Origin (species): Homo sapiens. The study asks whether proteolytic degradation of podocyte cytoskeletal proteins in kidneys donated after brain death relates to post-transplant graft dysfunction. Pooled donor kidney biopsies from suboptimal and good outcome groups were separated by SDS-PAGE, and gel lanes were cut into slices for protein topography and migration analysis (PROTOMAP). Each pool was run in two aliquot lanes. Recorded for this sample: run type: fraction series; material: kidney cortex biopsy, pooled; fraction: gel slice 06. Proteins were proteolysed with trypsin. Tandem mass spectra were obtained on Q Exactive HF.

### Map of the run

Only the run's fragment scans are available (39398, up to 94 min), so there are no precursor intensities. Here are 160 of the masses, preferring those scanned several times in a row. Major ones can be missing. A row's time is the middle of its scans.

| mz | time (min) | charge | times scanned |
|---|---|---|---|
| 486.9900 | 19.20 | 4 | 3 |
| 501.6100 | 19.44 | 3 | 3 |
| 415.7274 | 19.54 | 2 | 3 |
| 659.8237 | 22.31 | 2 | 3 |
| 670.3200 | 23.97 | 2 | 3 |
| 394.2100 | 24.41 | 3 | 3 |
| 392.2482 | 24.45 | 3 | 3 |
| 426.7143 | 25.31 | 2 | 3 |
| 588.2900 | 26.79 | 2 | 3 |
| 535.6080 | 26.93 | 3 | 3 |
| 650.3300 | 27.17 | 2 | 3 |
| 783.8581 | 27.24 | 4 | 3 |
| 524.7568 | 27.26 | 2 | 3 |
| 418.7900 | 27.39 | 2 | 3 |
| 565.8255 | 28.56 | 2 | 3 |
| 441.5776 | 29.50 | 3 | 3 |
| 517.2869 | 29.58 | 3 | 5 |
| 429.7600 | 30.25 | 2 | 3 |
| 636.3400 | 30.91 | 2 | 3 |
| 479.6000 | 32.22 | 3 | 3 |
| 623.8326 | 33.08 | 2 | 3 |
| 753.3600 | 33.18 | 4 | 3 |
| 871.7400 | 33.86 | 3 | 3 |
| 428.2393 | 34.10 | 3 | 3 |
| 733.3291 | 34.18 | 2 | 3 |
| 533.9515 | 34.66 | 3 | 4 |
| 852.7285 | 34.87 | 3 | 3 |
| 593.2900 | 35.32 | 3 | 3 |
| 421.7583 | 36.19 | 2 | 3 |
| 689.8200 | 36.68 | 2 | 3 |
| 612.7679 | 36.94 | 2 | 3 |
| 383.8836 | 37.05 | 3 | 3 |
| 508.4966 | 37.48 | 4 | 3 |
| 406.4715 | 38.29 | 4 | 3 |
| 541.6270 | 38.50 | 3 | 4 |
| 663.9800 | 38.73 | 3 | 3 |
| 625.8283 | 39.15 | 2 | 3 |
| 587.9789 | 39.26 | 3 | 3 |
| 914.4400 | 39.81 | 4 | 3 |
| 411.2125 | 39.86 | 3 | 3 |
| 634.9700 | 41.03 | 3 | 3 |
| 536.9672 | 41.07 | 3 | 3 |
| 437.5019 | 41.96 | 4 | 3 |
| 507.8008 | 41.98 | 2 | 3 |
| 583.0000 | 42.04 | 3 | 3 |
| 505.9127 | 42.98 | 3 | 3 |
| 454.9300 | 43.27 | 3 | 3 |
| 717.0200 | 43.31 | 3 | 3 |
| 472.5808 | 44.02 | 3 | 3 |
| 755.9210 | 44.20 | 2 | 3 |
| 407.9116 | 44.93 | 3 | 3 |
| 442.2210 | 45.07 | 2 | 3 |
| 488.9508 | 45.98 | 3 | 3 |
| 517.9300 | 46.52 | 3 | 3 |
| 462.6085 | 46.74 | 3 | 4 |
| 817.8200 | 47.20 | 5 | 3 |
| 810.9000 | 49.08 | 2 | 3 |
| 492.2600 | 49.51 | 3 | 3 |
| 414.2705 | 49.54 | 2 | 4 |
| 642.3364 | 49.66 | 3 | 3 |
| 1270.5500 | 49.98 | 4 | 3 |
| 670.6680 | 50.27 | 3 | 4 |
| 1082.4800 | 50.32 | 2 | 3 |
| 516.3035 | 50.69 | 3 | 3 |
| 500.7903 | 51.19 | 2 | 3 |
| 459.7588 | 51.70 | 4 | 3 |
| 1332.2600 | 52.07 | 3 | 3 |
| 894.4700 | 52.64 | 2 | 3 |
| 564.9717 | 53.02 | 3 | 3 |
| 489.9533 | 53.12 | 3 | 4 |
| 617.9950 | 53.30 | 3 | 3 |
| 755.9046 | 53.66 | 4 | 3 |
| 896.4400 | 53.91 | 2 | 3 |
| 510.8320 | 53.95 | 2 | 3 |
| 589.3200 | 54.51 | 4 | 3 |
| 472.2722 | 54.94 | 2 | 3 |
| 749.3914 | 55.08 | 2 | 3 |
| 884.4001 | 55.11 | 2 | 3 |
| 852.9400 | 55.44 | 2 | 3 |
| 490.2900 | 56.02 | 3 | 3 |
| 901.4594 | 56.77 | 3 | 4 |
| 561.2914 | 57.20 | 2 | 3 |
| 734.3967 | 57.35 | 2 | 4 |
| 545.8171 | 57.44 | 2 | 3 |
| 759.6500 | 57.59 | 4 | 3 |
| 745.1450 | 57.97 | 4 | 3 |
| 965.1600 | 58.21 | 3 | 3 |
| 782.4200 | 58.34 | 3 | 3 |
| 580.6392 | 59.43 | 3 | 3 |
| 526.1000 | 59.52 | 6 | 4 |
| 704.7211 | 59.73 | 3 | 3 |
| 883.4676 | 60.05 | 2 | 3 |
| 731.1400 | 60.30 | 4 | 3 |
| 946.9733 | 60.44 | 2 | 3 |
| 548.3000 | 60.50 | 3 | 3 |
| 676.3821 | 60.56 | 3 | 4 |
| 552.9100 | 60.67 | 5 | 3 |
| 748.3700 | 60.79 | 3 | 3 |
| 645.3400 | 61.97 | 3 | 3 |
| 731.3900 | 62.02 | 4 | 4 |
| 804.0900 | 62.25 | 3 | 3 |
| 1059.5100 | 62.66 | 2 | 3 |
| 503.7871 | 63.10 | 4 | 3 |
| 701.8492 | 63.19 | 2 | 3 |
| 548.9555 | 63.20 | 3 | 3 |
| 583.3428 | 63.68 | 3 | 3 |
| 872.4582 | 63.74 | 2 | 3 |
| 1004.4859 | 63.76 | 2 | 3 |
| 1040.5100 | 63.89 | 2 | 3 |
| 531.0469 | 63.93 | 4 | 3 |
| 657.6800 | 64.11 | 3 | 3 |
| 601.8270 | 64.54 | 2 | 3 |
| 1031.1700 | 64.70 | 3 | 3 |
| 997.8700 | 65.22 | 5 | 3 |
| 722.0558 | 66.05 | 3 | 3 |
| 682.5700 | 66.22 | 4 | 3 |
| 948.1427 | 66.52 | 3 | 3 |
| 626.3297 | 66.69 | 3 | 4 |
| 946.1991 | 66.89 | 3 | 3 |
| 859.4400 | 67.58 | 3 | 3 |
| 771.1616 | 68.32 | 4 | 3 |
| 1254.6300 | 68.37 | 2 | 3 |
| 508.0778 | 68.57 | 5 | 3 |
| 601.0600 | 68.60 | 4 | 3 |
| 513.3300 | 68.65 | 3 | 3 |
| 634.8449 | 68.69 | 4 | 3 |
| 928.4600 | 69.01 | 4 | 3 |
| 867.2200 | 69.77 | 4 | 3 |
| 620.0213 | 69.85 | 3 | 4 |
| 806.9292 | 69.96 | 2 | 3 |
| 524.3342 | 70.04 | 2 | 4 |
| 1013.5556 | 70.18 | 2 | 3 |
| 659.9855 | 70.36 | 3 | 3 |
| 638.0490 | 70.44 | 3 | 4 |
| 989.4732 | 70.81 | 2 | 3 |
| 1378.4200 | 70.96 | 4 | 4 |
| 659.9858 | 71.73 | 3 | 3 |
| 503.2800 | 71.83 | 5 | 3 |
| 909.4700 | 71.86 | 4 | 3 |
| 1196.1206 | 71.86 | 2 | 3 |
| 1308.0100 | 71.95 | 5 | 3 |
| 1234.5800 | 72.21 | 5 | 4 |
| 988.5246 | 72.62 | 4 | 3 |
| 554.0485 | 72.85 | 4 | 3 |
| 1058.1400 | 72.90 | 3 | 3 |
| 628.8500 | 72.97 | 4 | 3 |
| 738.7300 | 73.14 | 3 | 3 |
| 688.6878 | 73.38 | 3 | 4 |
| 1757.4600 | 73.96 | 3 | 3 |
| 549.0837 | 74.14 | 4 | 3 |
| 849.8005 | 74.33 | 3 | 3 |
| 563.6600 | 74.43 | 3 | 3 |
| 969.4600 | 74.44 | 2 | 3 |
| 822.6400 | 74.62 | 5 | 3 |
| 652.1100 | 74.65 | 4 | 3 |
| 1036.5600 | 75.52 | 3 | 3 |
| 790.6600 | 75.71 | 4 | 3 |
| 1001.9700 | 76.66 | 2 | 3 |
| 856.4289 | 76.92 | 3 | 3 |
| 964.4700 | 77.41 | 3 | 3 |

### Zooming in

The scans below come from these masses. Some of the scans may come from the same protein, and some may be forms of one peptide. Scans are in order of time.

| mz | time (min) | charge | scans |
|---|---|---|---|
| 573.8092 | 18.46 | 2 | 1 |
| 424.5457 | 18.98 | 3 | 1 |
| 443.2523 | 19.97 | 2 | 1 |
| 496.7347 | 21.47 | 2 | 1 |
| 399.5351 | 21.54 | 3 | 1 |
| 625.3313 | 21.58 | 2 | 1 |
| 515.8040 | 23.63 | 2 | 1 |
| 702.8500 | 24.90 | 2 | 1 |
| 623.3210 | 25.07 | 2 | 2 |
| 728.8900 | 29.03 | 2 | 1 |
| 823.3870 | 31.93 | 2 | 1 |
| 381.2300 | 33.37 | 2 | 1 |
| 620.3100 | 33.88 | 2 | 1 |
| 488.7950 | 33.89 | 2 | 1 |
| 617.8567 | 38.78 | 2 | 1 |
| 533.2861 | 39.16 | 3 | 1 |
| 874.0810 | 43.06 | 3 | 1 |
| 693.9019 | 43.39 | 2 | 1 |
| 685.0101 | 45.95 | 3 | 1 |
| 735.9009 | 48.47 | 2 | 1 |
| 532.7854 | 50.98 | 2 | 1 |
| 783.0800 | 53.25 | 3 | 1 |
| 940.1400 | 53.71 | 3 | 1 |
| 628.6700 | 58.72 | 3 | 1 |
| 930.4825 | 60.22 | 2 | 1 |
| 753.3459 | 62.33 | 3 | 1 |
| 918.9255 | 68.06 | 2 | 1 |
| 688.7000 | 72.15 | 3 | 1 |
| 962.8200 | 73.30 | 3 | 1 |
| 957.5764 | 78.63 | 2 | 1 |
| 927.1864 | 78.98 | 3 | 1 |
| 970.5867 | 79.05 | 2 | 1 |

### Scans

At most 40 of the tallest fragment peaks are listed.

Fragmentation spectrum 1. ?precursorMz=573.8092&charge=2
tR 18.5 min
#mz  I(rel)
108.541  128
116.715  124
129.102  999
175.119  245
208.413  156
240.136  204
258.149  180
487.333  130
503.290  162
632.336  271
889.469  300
Potential peptides:
1) KEEKEAVSAR (confidence 90%)
Assigned peaks:
y8	889.469
y6	632.336
y1	175.119
b2-18	240.136
b2	258.149
y5	503.290

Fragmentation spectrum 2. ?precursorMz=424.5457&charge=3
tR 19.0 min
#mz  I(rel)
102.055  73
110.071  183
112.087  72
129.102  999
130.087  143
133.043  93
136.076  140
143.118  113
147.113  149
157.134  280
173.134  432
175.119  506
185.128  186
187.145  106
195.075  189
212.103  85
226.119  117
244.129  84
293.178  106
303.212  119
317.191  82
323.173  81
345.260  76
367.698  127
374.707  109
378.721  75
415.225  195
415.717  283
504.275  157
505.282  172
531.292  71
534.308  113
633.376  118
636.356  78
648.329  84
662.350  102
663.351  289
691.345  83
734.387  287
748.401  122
Potential peptides:
1) KDDVTSSTGPHK (confidence 60%)
2) something else (confidence 40%)
Assigned peaks:
y1-18	129.102
immonium H	110.071
y1	147.113
y1-17	130.087
b2-18	226.119
b2	244.129

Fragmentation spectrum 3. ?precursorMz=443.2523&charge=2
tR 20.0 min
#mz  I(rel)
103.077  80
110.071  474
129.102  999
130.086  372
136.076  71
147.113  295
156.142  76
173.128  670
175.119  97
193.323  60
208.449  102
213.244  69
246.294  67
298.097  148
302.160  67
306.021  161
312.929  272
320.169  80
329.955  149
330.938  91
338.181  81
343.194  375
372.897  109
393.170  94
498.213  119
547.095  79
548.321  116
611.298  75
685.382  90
Potential peptides:
1) SLHC(+57.02)LKK (confidence 98%)
Assigned peaks:
y1-18	129.102
a2	173.128
immonium H	110.071
y5^2+	343.194
y1-17	130.086
y1	147.113
internal-HC(+57.02)	298.097
b4	498.213
y4	548.321
y5	685.382
b3	338.181
b3-18	320.169
b5	611.298

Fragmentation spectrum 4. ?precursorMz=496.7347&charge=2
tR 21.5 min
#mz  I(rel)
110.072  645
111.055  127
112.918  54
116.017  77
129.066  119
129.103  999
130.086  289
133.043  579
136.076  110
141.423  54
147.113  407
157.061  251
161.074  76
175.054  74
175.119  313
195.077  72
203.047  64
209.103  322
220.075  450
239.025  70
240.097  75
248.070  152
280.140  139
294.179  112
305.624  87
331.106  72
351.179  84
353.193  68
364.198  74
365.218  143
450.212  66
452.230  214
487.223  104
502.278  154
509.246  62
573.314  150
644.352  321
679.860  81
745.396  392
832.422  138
Potential peptides:
1) C(+57.02)STAAHAFK (confidence 99%)
Assigned peaks:
y1-18	129.103
immonium H	110.072
a1	133.043
a2	220.075
y1	147.113
y7	745.396
internal-AH	209.103
y6	644.352
y1-17	130.086
y4	502.278
b2	248.070
y5	573.314
y3	365.218
internal-AAH	280.140
y8	832.422
y2	294.179
b6-18^2+	305.624
internal-AAHA	351.179
y7-18^2+	364.198
b3-18	331.106

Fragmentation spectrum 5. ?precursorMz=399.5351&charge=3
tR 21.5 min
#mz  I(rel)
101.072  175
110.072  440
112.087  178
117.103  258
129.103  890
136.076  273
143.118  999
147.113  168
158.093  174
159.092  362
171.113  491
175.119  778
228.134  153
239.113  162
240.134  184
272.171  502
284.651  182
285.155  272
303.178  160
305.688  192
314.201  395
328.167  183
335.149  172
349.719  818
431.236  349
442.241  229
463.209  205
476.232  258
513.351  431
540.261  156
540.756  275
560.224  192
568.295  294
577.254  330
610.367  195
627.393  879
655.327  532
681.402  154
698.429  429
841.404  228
Potential peptides:
1) VQQWSHQQR (confidence 99%)
Assigned peaks:
y1	175.119
y5	655.327
immonium H	110.072
immonium W	159.092
y3	431.236
y4	568.295
y8-17^2+	540.756
y7-18^2+	476.232
y6	841.404
y5^2+	328.167
y4^2+	284.651
immonium R-17	112.087
immonium Q	101.072
y1-17	158.093
y2	303.178
y8-18^2+	540.261
b2	228.134
Likely co-fragmented peptide: VANLKPR (2+, m/z 399.25): b2 171.113, y2 272.171, b3 285.155, y4 513.351, y5 627.393, y6 698.429

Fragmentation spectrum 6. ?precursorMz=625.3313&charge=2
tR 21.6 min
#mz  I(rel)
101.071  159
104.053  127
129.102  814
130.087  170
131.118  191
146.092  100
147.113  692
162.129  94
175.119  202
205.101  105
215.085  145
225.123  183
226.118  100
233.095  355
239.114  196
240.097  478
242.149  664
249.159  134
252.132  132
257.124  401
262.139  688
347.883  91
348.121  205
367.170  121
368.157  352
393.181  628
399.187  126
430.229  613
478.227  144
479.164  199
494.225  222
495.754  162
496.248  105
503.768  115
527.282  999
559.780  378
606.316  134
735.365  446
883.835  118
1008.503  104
Potential peptides:
1) IQQQQPPPGEK (confidence 70%)
2) something else (confidence 30%)
Assigned peaks:
y5	527.282
y1-18	129.102
y1	147.113
b2	242.149
y4	430.229
y7-17	735.365
internal-QQ	257.124
y10-18^2+	559.780
b2-17	225.123
y1-17	130.087
y9-18^2+	495.754
immonium Q	101.071
internal-PPPGE	478.227
y6-18	606.316
internal-PPG	252.132
y9-17^2+	496.248
y9	1008.503
internal-QP	226.118

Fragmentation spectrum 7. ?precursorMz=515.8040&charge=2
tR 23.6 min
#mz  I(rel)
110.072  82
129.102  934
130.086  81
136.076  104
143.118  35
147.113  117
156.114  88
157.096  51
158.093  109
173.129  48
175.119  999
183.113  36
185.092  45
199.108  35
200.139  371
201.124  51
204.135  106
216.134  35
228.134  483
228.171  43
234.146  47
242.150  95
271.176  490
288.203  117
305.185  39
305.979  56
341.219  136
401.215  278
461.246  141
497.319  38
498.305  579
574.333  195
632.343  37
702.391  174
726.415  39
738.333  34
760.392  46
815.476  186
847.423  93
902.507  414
Potential peptides:
1) KSLQLASQR (confidence 99%)
Assigned peaks:
y1	175.119
y8	902.507
y5	574.333
y7	815.476
y6	702.391
y4	461.246
y1-17	158.093
b2-17	199.108
b2	216.134

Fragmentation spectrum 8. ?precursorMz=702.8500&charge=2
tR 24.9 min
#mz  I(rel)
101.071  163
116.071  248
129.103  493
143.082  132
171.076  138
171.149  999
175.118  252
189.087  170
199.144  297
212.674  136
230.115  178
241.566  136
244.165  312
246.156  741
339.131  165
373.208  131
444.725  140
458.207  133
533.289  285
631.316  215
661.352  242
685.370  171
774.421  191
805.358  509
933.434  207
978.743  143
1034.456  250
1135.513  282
Potential peptides: unknown

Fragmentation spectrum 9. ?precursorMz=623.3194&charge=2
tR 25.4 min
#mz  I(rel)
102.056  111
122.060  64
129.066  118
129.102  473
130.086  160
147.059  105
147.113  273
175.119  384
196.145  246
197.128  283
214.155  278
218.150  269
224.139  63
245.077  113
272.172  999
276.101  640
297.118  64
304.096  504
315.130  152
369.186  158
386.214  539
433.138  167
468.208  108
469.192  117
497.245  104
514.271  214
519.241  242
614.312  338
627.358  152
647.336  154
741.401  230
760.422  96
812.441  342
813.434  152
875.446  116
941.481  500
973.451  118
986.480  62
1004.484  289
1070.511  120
Potential peptides:
1) QIEDLKGDEAK (confidence 99%)
Assigned peaks:
y1-18	129.102
precursor-18^2+	614.312
y9	1004.484
a2	214.155
y1	147.113
y2	218.150
y5	519.241
y1-17	130.086
y6	647.336
b4-17	469.192
y8	875.446
immonium E	102.056
b4-18	468.208
y7	760.422
b2-18	224.139
y9-18	986.480

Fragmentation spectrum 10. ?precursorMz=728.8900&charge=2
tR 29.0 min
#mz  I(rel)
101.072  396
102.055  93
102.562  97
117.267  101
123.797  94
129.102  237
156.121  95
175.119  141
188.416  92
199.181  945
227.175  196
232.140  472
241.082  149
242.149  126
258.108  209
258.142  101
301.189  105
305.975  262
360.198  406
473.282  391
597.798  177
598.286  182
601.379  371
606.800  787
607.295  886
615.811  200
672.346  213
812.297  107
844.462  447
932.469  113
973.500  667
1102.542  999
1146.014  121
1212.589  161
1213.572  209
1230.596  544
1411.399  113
Potential peptides:
1) LLQEENEKLQGR (confidence 99%)
Assigned peaks:
y9	1102.542
a2	199.181
y10-17^2+	607.295
y10-18^2+	606.800
y8	973.500
y10	1230.596
y2	232.140
y7	844.462
y3	360.198
immonium Q	101.072
y4	473.282
y5	601.379
y11^2+	672.346
internal-QE	258.108
y10-17	1213.572
y10^2+	615.811
b2	227.175
y10-18	1212.589
y1	175.119
internal-LQ	242.149
internal-EK	258.142
immonium E	102.055

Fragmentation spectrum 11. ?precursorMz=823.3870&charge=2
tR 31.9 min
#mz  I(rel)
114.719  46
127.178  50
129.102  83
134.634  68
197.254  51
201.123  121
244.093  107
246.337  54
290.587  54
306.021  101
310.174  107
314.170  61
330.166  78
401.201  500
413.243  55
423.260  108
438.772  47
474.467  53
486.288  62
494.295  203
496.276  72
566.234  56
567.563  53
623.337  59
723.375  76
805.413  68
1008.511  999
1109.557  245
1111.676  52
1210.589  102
Potential peptides:
1) SSSSSTTPTSANSLYR (confidence 90%)
Assigned peaks:
y9	1008.511
internal-TTPT	401.201
y10	1109.557
internal-SL	201.123
b3-18	244.093
y11	1210.589
y6	723.375

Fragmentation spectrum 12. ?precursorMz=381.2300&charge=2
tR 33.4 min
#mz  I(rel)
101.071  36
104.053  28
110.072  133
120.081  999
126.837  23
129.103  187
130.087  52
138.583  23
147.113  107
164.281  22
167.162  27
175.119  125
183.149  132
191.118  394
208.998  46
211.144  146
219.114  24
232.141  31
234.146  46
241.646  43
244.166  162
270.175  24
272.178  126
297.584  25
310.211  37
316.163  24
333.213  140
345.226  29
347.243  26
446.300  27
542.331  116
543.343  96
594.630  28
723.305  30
Potential peptides:
1) FAPIVSK (confidence 99%)
Assigned peaks:
immonium F	120.081
a2	191.118
y1-18	129.103
internal-PI	211.144
y3	333.213
internal-PI-28	183.149
y5^2+	272.178
y1	147.113
y5	543.343
y1-17	130.087
y2	234.146
internal-PIV	310.211
y4	446.300
b3	316.163
b2	219.114

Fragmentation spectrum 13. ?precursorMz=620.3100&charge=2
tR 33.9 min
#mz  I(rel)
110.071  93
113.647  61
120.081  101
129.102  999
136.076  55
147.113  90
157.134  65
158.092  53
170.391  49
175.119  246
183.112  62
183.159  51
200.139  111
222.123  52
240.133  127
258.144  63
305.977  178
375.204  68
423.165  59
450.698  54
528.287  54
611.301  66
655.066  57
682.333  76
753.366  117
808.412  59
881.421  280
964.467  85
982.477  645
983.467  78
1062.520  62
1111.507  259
Potential peptides:
1) KETGAASFLC(+57.02)R (confidence 99%)
Assigned peaks:
y9	982.477
y8	881.421
y10	1111.507
y1	175.119
b2-18	240.133
y6	753.366
immonium F	120.081
y9-18	964.467
y5	682.333
precursor-18^2+	611.301
b2	258.144
y1-17	158.092

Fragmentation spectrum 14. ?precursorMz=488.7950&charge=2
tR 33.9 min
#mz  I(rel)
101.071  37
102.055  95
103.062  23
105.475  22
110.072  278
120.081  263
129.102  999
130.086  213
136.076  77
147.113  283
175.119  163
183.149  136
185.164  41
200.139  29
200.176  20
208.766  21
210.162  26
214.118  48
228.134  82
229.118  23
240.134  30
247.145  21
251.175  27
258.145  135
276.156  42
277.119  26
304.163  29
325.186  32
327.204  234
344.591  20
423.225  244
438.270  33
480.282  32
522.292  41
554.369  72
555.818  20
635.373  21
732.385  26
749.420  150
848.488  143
Potential peptides:
1) KVNLVFEK (confidence 99%)
Assigned peaks:
y1-18	129.102
y1	147.113
immonium F	120.081
y3	423.225
internal-VNL	327.204
y1-17	130.086
y6	749.420
y7	848.488
y2-18	258.145
immonium E	102.055
internal-NL	228.134
b5	554.369
internal-VN	214.118
y2	276.156
y4	522.292
b4-17	438.270
b3-17	325.186
precursor-17^2+	480.282
internal-NL-28	200.139
b2-18	210.162
internal-FE	277.119
internal-VF	247.145
y5	635.373
a2	200.176

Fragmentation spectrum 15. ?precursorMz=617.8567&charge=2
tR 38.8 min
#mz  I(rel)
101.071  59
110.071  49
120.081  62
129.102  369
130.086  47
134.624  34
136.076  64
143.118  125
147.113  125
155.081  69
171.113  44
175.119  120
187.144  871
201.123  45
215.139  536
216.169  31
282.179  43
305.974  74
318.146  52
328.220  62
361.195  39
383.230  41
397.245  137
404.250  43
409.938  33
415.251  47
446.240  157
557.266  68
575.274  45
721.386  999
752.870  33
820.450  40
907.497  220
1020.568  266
Potential peptides:
1) TLLSVPGYKEK (confidence 99%)
Assigned peaks:
y6	721.386
a2	187.144
b2	215.139
y1-18	129.102
y9	1020.568
y8	907.497
internal-PGYK	446.240
b4-18	397.245
y1	147.113
internal-PG	155.081
immonium Y	136.076
b3	328.220
internal-PGY	318.146
y1-17	130.086
b4	415.251
internal-LS	201.123
y3	404.250
y7	820.450
y6^2+	361.195

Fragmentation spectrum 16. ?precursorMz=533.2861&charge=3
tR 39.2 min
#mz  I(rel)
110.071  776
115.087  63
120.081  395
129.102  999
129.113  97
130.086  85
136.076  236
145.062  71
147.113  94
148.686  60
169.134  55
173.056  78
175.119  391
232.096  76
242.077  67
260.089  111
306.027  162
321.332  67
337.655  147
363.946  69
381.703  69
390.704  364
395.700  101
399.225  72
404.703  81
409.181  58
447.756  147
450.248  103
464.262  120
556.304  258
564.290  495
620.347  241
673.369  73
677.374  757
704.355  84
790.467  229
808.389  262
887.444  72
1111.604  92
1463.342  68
Potential peptides:
1) DGSVKPSHLLNFQR (confidence 99%)
Assigned peaks:
immonium H	110.071
y5	677.374
y4	564.290
immonium F	120.081
y1	175.119
b8	808.389
y9^2+	556.304
y10^2+	620.347
y6	790.467
y7^2+	464.262
b3	260.089
y3	450.248
b8-18^2+	395.700
immonium R	129.113
y9	1111.604
b8^2+	404.703
b2	173.056
a3	232.096
a2	145.062
b3-18	242.077

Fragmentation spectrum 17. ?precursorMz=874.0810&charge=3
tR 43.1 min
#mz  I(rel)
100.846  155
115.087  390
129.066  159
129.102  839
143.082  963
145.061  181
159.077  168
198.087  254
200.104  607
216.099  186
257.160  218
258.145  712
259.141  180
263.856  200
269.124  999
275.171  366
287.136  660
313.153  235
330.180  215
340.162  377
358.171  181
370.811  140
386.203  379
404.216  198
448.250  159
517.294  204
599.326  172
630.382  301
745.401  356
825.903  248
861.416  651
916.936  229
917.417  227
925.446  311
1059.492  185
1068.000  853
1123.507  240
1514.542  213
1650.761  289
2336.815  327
Potential peptides:
1) AAGSAQGNNQAC(+57.02)NSTSEVKDLLEQK (confidence 99%)
Assigned peaks:
b4-18	269.124
b2	143.082
y19^2+	1068.000
y1-18	129.102
y2-17	258.145
b4	287.136
y15^2+	861.416
b3	200.104
a2	115.087
y3-18	386.203
b5-18	340.162
y2	275.171
y6	745.401
y16^2+	925.446
y5	630.382
internal-AGS-18	198.087
y14^2+	825.903
y20-17^2+	1123.507
y16-17^2+	916.936
y2-18	257.160
y4	517.294
y3	404.216
internal-AGS	216.099
y19-17^2+	1059.492
internal-GS	145.061
b5	358.171
a4	259.141
internal-SA	159.077
internal-AG	129.066

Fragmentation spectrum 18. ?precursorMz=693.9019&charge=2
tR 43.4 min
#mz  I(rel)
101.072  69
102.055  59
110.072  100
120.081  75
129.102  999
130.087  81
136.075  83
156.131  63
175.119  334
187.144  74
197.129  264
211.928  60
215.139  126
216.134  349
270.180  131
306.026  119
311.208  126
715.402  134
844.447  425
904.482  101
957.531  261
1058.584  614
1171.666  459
Potential peptides:
1) SKLTIEVAELQR (confidence 99%)
Assigned peaks:
y9	1058.584
y10	1171.666
y7	844.447
b2	216.134
y1	175.119
internal-LT-18	197.129
y8	957.531
y6	715.402
b3-18	311.208
internal-LT	215.139
internal-LT-28	187.144
immonium Q	101.072
immonium E	102.055

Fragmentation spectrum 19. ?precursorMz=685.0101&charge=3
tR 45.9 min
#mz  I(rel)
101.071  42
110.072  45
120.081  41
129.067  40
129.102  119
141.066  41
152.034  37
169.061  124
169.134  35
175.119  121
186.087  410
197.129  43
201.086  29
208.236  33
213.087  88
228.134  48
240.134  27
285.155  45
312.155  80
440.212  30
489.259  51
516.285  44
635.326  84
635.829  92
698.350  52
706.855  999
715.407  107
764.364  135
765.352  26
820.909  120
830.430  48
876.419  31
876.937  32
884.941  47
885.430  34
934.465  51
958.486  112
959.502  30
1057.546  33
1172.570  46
Potential peptides:
1) GQVQLDPQALQDRDWQR (confidence 90%)
Assigned peaks:
y11^2+	706.855
b2	186.087
y12^2+	764.364
b2-17	169.061
y1	175.119
y13^2+	820.909
internal-DP	213.087
y11-17^2+	698.350
y3	489.259
y15^2+	934.465
internal-QV	228.134
y14^2+	884.941
b3	285.155
immonium Q	101.071
y14-17^2+	876.419

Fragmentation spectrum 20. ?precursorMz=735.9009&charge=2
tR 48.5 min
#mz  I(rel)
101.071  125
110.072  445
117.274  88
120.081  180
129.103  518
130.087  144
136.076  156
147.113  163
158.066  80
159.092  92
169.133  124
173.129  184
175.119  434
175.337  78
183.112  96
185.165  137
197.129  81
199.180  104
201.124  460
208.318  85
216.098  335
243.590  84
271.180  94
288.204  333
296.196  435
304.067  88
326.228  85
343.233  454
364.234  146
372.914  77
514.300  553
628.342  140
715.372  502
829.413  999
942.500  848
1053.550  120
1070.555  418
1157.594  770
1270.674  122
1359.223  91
Potential peptides:
1) LSLSQLNSNPELR (confidence 99%)
Assigned peaks:
y7	829.413
y8	942.500
y10	1157.594
y4	514.300
y6	715.372
b2	201.124
b3-18	296.196
y1	175.119
y9	1070.555
internal-SQ	216.098
y2	288.204
a2	173.129
y5	628.342
immonium Q	101.071
y11	1270.674
b2-18	183.112
y2-17	271.180

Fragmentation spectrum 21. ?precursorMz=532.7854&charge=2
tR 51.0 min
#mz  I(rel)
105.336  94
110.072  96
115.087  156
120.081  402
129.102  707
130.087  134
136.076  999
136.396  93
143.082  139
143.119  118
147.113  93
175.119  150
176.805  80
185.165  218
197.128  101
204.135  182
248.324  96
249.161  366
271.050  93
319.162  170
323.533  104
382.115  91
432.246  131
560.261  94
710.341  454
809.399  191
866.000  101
Potential peptides:
1) AALVDYLDGK (confidence 99%)
Assigned peaks:
immonium Y	136.076
y1-18	129.102
y6	710.341
y7	809.399
y2	204.135
y3	319.162
a2	115.087
b2	143.082
y1-17	130.087
y4	432.246
y1	147.113

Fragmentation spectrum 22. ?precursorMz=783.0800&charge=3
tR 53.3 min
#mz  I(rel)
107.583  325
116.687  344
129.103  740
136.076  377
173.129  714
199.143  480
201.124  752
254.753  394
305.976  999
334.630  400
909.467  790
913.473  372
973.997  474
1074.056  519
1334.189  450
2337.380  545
Potential peptides:
1) VTSLEEELTDLRVEKESLEK (confidence 60%)
2) something else (confidence 40%)
Assigned peaks:
y15^2+	909.467
b2	201.124
y1-18	129.103
a2	173.129
y18^2+	1074.056
y16^2+	973.997

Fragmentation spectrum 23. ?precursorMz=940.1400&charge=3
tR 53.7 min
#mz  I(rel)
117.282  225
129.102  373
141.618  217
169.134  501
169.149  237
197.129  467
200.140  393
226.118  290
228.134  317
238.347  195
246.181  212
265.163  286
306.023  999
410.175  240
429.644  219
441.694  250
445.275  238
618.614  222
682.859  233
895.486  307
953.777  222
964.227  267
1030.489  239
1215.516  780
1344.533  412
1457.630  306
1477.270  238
Potential peptides:
1) NLTEGLKESPVC(+57.02)TSGWYHLAEAQVK picked at isotope +1 (confidence 60%)
2) something else (confidence 40%)
Assigned peaks:
a2	200.140
y1-18	129.102
b2	228.134
y8	895.486
b18^2+	1030.489
y4	445.275
y2	246.181

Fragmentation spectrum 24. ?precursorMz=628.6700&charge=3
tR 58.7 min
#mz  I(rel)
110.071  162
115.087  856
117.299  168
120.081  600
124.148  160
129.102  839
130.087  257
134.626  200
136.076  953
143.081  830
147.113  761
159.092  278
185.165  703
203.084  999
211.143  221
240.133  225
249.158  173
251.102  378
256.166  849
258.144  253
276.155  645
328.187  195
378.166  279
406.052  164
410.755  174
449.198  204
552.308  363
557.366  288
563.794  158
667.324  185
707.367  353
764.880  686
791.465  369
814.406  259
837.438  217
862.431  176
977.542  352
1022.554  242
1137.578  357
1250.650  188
Potential peptides:
1) AALVDYLDGKAVDYIEK picked at isotope +1 (confidence 99%)
Assigned peaks:
immonium Y	136.076
a2	115.087
b3	256.166
y1-18	129.102
b2	143.081
y1	147.113
y13^2+	764.880
y2	276.155
y4	552.308
y10	1137.578
y12^2+	707.367
internal-VDY	378.166
y14^2+	814.406
y1-17	130.087
y2-18	258.144
y9	1022.554
y7	837.438
internal-LVD	328.187
y11	1250.650
y5	667.324
y15-17^2+	862.431

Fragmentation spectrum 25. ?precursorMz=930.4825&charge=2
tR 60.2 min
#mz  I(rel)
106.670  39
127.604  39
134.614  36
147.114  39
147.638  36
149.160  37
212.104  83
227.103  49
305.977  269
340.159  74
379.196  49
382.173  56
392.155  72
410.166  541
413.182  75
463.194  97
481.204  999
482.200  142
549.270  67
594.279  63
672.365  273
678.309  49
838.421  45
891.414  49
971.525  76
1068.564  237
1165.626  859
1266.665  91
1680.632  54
Potential peptides:
1) (+26.02)-DGPNALTPPPTTPEWIK (confidence 85%)
2) something else (confidence 15%)
Assigned peaks:
b5	481.204
y10	1165.626
b4	410.166
y5	672.365
y9	1068.564
b5-18	463.194
y11	1266.665
internal-PN	212.104
y8	971.525
internal-PEW	413.182
internal-GPNA	340.159
b4-18	392.155
b6	594.279
a4	382.173
b7-17	678.309
internal-PE	227.103
y1	147.114

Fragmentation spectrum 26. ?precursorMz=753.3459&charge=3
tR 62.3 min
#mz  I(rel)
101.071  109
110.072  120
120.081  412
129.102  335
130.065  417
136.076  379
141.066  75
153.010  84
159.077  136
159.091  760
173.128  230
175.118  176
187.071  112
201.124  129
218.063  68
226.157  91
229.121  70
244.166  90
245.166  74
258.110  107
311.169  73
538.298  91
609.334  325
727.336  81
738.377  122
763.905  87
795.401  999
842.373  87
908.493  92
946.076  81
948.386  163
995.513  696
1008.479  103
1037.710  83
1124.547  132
Potential peptides:
1) ADPKDFNC(+57.02)WESLGEAYLSR (confidence 99%)
Assigned peaks:
y7	795.401
immonium W	159.091
y9	995.513
immonium F	120.081
immonium Y	136.076
y5	609.334
internal-SL-28	173.128
y1	175.118
b8	948.386
a2	159.077
y10	1124.547
internal-SL	201.124
y6	738.377
b2	187.071
internal-GEA	258.110
y4	538.298

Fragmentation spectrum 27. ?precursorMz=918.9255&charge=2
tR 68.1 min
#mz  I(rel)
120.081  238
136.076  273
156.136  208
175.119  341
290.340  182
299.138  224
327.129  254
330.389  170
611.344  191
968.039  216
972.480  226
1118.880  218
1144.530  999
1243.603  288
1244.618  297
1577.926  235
Potential peptides:
1) ESETFVGDYTLSFWR (confidence 90%)
Assigned peaks:
y9	1144.530
y1	175.119
y10	1243.603
immonium Y	136.076
immonium F	120.081
y7	972.480

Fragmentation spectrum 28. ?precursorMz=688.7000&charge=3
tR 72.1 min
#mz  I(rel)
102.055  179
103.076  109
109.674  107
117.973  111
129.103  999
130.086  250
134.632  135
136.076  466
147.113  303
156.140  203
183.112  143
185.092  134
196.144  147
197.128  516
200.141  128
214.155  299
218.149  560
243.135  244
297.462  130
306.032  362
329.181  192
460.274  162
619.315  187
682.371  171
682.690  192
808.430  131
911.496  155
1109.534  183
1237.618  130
Potential peptides:
1) QLLEQTLKDLEYELEAK picked at isotope +1 (confidence 70%)
2) Q(+0.98)LLEQTLKDLEYELEAK (confidence 15%)
3) QLLEQ(+0.98)TLKDLEYELEAK (confidence 5%)
Assigned peaks for the leading candidate:
y1-18	129.103
y2	218.149
immonium Y	136.076
y1	147.113
a2	214.155
y1-17	130.086
internal-LE	243.135
y3-18	329.181
precursor-17^3+	682.690
y10^2+	619.315
y9	1109.534
immonium E	102.055
precursor-18^3+	682.371
y4	460.274
y10	1237.618

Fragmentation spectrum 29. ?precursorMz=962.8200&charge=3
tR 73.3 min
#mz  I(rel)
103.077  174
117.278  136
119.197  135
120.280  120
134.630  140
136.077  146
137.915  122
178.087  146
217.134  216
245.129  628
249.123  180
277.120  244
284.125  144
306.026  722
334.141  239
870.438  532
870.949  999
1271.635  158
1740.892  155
Potential peptides:
1) LMVHNWEYLGKQLQSEQPQTAAARS picked at isotope +1 (confidence 60%)
2) something else (confidence 40%)
Assigned peaks:
b14^2+	870.949
b2	245.129
a2	217.134
y22^2+	1271.635
b14	1740.892
immonium Y	136.077

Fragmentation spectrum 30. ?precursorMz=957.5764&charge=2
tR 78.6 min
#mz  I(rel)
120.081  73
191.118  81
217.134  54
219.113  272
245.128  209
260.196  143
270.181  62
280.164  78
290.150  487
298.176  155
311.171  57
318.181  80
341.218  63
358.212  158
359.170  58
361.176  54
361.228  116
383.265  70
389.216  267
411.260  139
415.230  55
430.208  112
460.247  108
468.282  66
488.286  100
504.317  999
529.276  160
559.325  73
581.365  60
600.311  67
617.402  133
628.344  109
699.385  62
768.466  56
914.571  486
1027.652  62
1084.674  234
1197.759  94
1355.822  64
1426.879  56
Potential peptides:
1) AFAVVASALGIPSLLPFLK (confidence 99%)
Assigned peaks:
y4	504.317
b3	290.150
y8	914.571
b2	219.113
b4	389.216
y10	1084.674
internal-PF	245.128
internal-LPF	358.212
internal-IPS	298.176
y2	260.196
internal-IPSL	411.260
y5	617.402
b7-18	628.344
b5	488.286
y11	1197.759
a2	191.118
internal-FAV	318.181
internal-IPS-18	280.164
immonium F	120.081
b6	559.325
y13	1355.822
internal-AVVA	341.218
b8-18	699.385
y9	1027.652
internal-AVV	270.181
internal-PF-28	217.134

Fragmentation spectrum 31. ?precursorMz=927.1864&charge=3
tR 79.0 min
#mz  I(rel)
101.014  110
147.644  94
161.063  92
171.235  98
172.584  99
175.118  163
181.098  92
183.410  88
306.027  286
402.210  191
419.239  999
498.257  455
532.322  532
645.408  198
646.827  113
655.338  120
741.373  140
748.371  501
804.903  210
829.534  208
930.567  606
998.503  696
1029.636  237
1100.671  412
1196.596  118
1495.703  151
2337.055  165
Potential peptides:
1) (+42.01)-LHTYLAGEAPTLADLAAVTALLLPFR (confidence 60%)
2) something else (confidence 40%)
Assigned peaks:
y3	419.239
b9	998.503
y8	930.567
y4	532.322
b14^2+	748.371
internal-PTLAD	498.257
y10	1100.671
y9	1029.636
b15^2+	804.903
y7	829.534
y5	645.408
y3-17	402.210
y1	175.118
b12^2+	655.338
b11	1196.596

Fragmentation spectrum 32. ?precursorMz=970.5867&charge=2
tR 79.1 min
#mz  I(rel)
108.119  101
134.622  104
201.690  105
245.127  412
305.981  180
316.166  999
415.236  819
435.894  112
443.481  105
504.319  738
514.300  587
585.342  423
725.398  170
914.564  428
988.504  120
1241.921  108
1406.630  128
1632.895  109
Potential peptides:
1) (+26.02)-AFAVVASALGIPSLLPFLK (confidence 40%)
2) something else (confidence 60%)
Assigned peaks:
b3	316.166
b4	415.236
y4	504.319
b5	514.300
y8	914.564
b6	585.342
b2	245.127
b8-18	725.398

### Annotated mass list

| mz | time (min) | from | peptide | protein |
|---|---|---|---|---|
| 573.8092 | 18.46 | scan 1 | KEEKEAVSAR | CGNL1 |
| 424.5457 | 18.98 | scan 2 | KDDVTSSTGPHK (uncertain) | FKBP15, if the peptide is right |
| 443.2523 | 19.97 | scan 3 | SLHC(+57.02)LKK | SKIC3 |
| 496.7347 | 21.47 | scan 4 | C(+57.02)STAAHAFK | CASR |
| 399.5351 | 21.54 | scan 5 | VQQWSHQQR | BCR |
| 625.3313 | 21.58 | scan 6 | IQQQQPPPGEK (uncertain) | VARS1, if the peptide is right |
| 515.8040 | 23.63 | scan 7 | KSLQLASQR | SKIC3 |
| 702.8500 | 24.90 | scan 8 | unknown | - |
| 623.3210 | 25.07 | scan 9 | QIEDLKGDEAK | CGNL1 |
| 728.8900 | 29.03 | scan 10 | LLQEENEKLQGR | CGNL1 |
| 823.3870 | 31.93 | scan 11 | SSSSSTTPTSANSLYR | CGNL1 |
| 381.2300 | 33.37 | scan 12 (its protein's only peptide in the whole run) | FAPIVSK | KCNJ1 (rests on one peptide) |
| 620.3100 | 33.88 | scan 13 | KETGAASFLC(+57.02)R | TPP2 |
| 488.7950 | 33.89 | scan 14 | KVNLVFEK | CGNL1 |
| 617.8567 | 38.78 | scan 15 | TLLSVPGYKEK | VARS1 |
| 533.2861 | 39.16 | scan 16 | DGSVKPSHLLNFQR | CGNL1 |
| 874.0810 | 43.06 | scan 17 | AAGSAQGNNQAC(+57.02)NSTSEVKDLLEQK | CGNL1 |
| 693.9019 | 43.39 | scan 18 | SKLTIEVAELQR | CGNL1 |
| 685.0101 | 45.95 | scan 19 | GQVQLDPQALQDRDWQR | BCR |
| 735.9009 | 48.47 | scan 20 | LSLSQLNSNPELR | PROM1 |
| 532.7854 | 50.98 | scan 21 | AALVDYLDGK | SKIC3 |
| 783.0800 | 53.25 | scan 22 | VTSLEEELTDLRVEKESLEK (uncertain) | FKBP15, if the peptide is right |
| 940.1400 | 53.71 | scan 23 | NLTEGLKESPVC(+57.02)TSGWYHLAEAQVK picked at isotope +1 (uncertain) | SKIC3, if the peptide is right |
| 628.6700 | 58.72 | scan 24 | AALVDYLDGKAVDYIEK picked at isotope +1 | SKIC3 |
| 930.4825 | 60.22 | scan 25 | (+26.02)-DGPNALTPPPTTPEWIK | ATP1A1 |
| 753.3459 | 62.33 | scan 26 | ADPKDFNC(+57.02)WESLGEAYLSR | SKIC3 |
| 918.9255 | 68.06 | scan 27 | ESETFVGDYTLSFWR | PLCG1 |
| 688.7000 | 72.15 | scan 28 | QLLEQTLKDLEYELEAK picked at isotope +1 (uncertain) | CGNL1 |
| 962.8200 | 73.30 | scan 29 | LMVHNWEYLGKQLQSEQPQTAAARS picked at isotope +1 (uncertain) | ATP6V1H, if the peptide is right |
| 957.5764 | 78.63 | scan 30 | AFAVVASALGIPSLLPFLK | SF3B1 |
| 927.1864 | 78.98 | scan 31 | (+42.01)-LHTYLAGEAPTLADLAAVTALLLPFR (uncertain) | VARS1, if the peptide is right |
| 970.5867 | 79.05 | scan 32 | (+26.02)-AFAVVASALGIPSLLPFLK (only a guess) | SF3B1, if the peptide is right |

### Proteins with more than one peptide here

- Scans 1, 9, 10, 11, 14, 16, 17, 18 and 28: 9 peptides of Cingulin-like protein 1 (CGNL1, Q0VF96). These scans cover residues 134-147, 296-311, 577-584, 592-628, 826-837, 851-861, 885-894 and 1036-1052 of its 1302 residues.
- Scans 3, 7, 21, 24 and 26: 5 peptides of Superkiller complex protein 3 (SKIC3, Q6PGP7). These scans cover residues 593-611, 682-698, 810-816 and 1425-1433 of its 1564 residues. Scan 23 may belong here too.
- Scans 5 and 19: 2 peptides of Breakpoint cluster region protein (BCR, P11274). These scans cover residues 568-576 and 1001-1017 of its 1271 residues.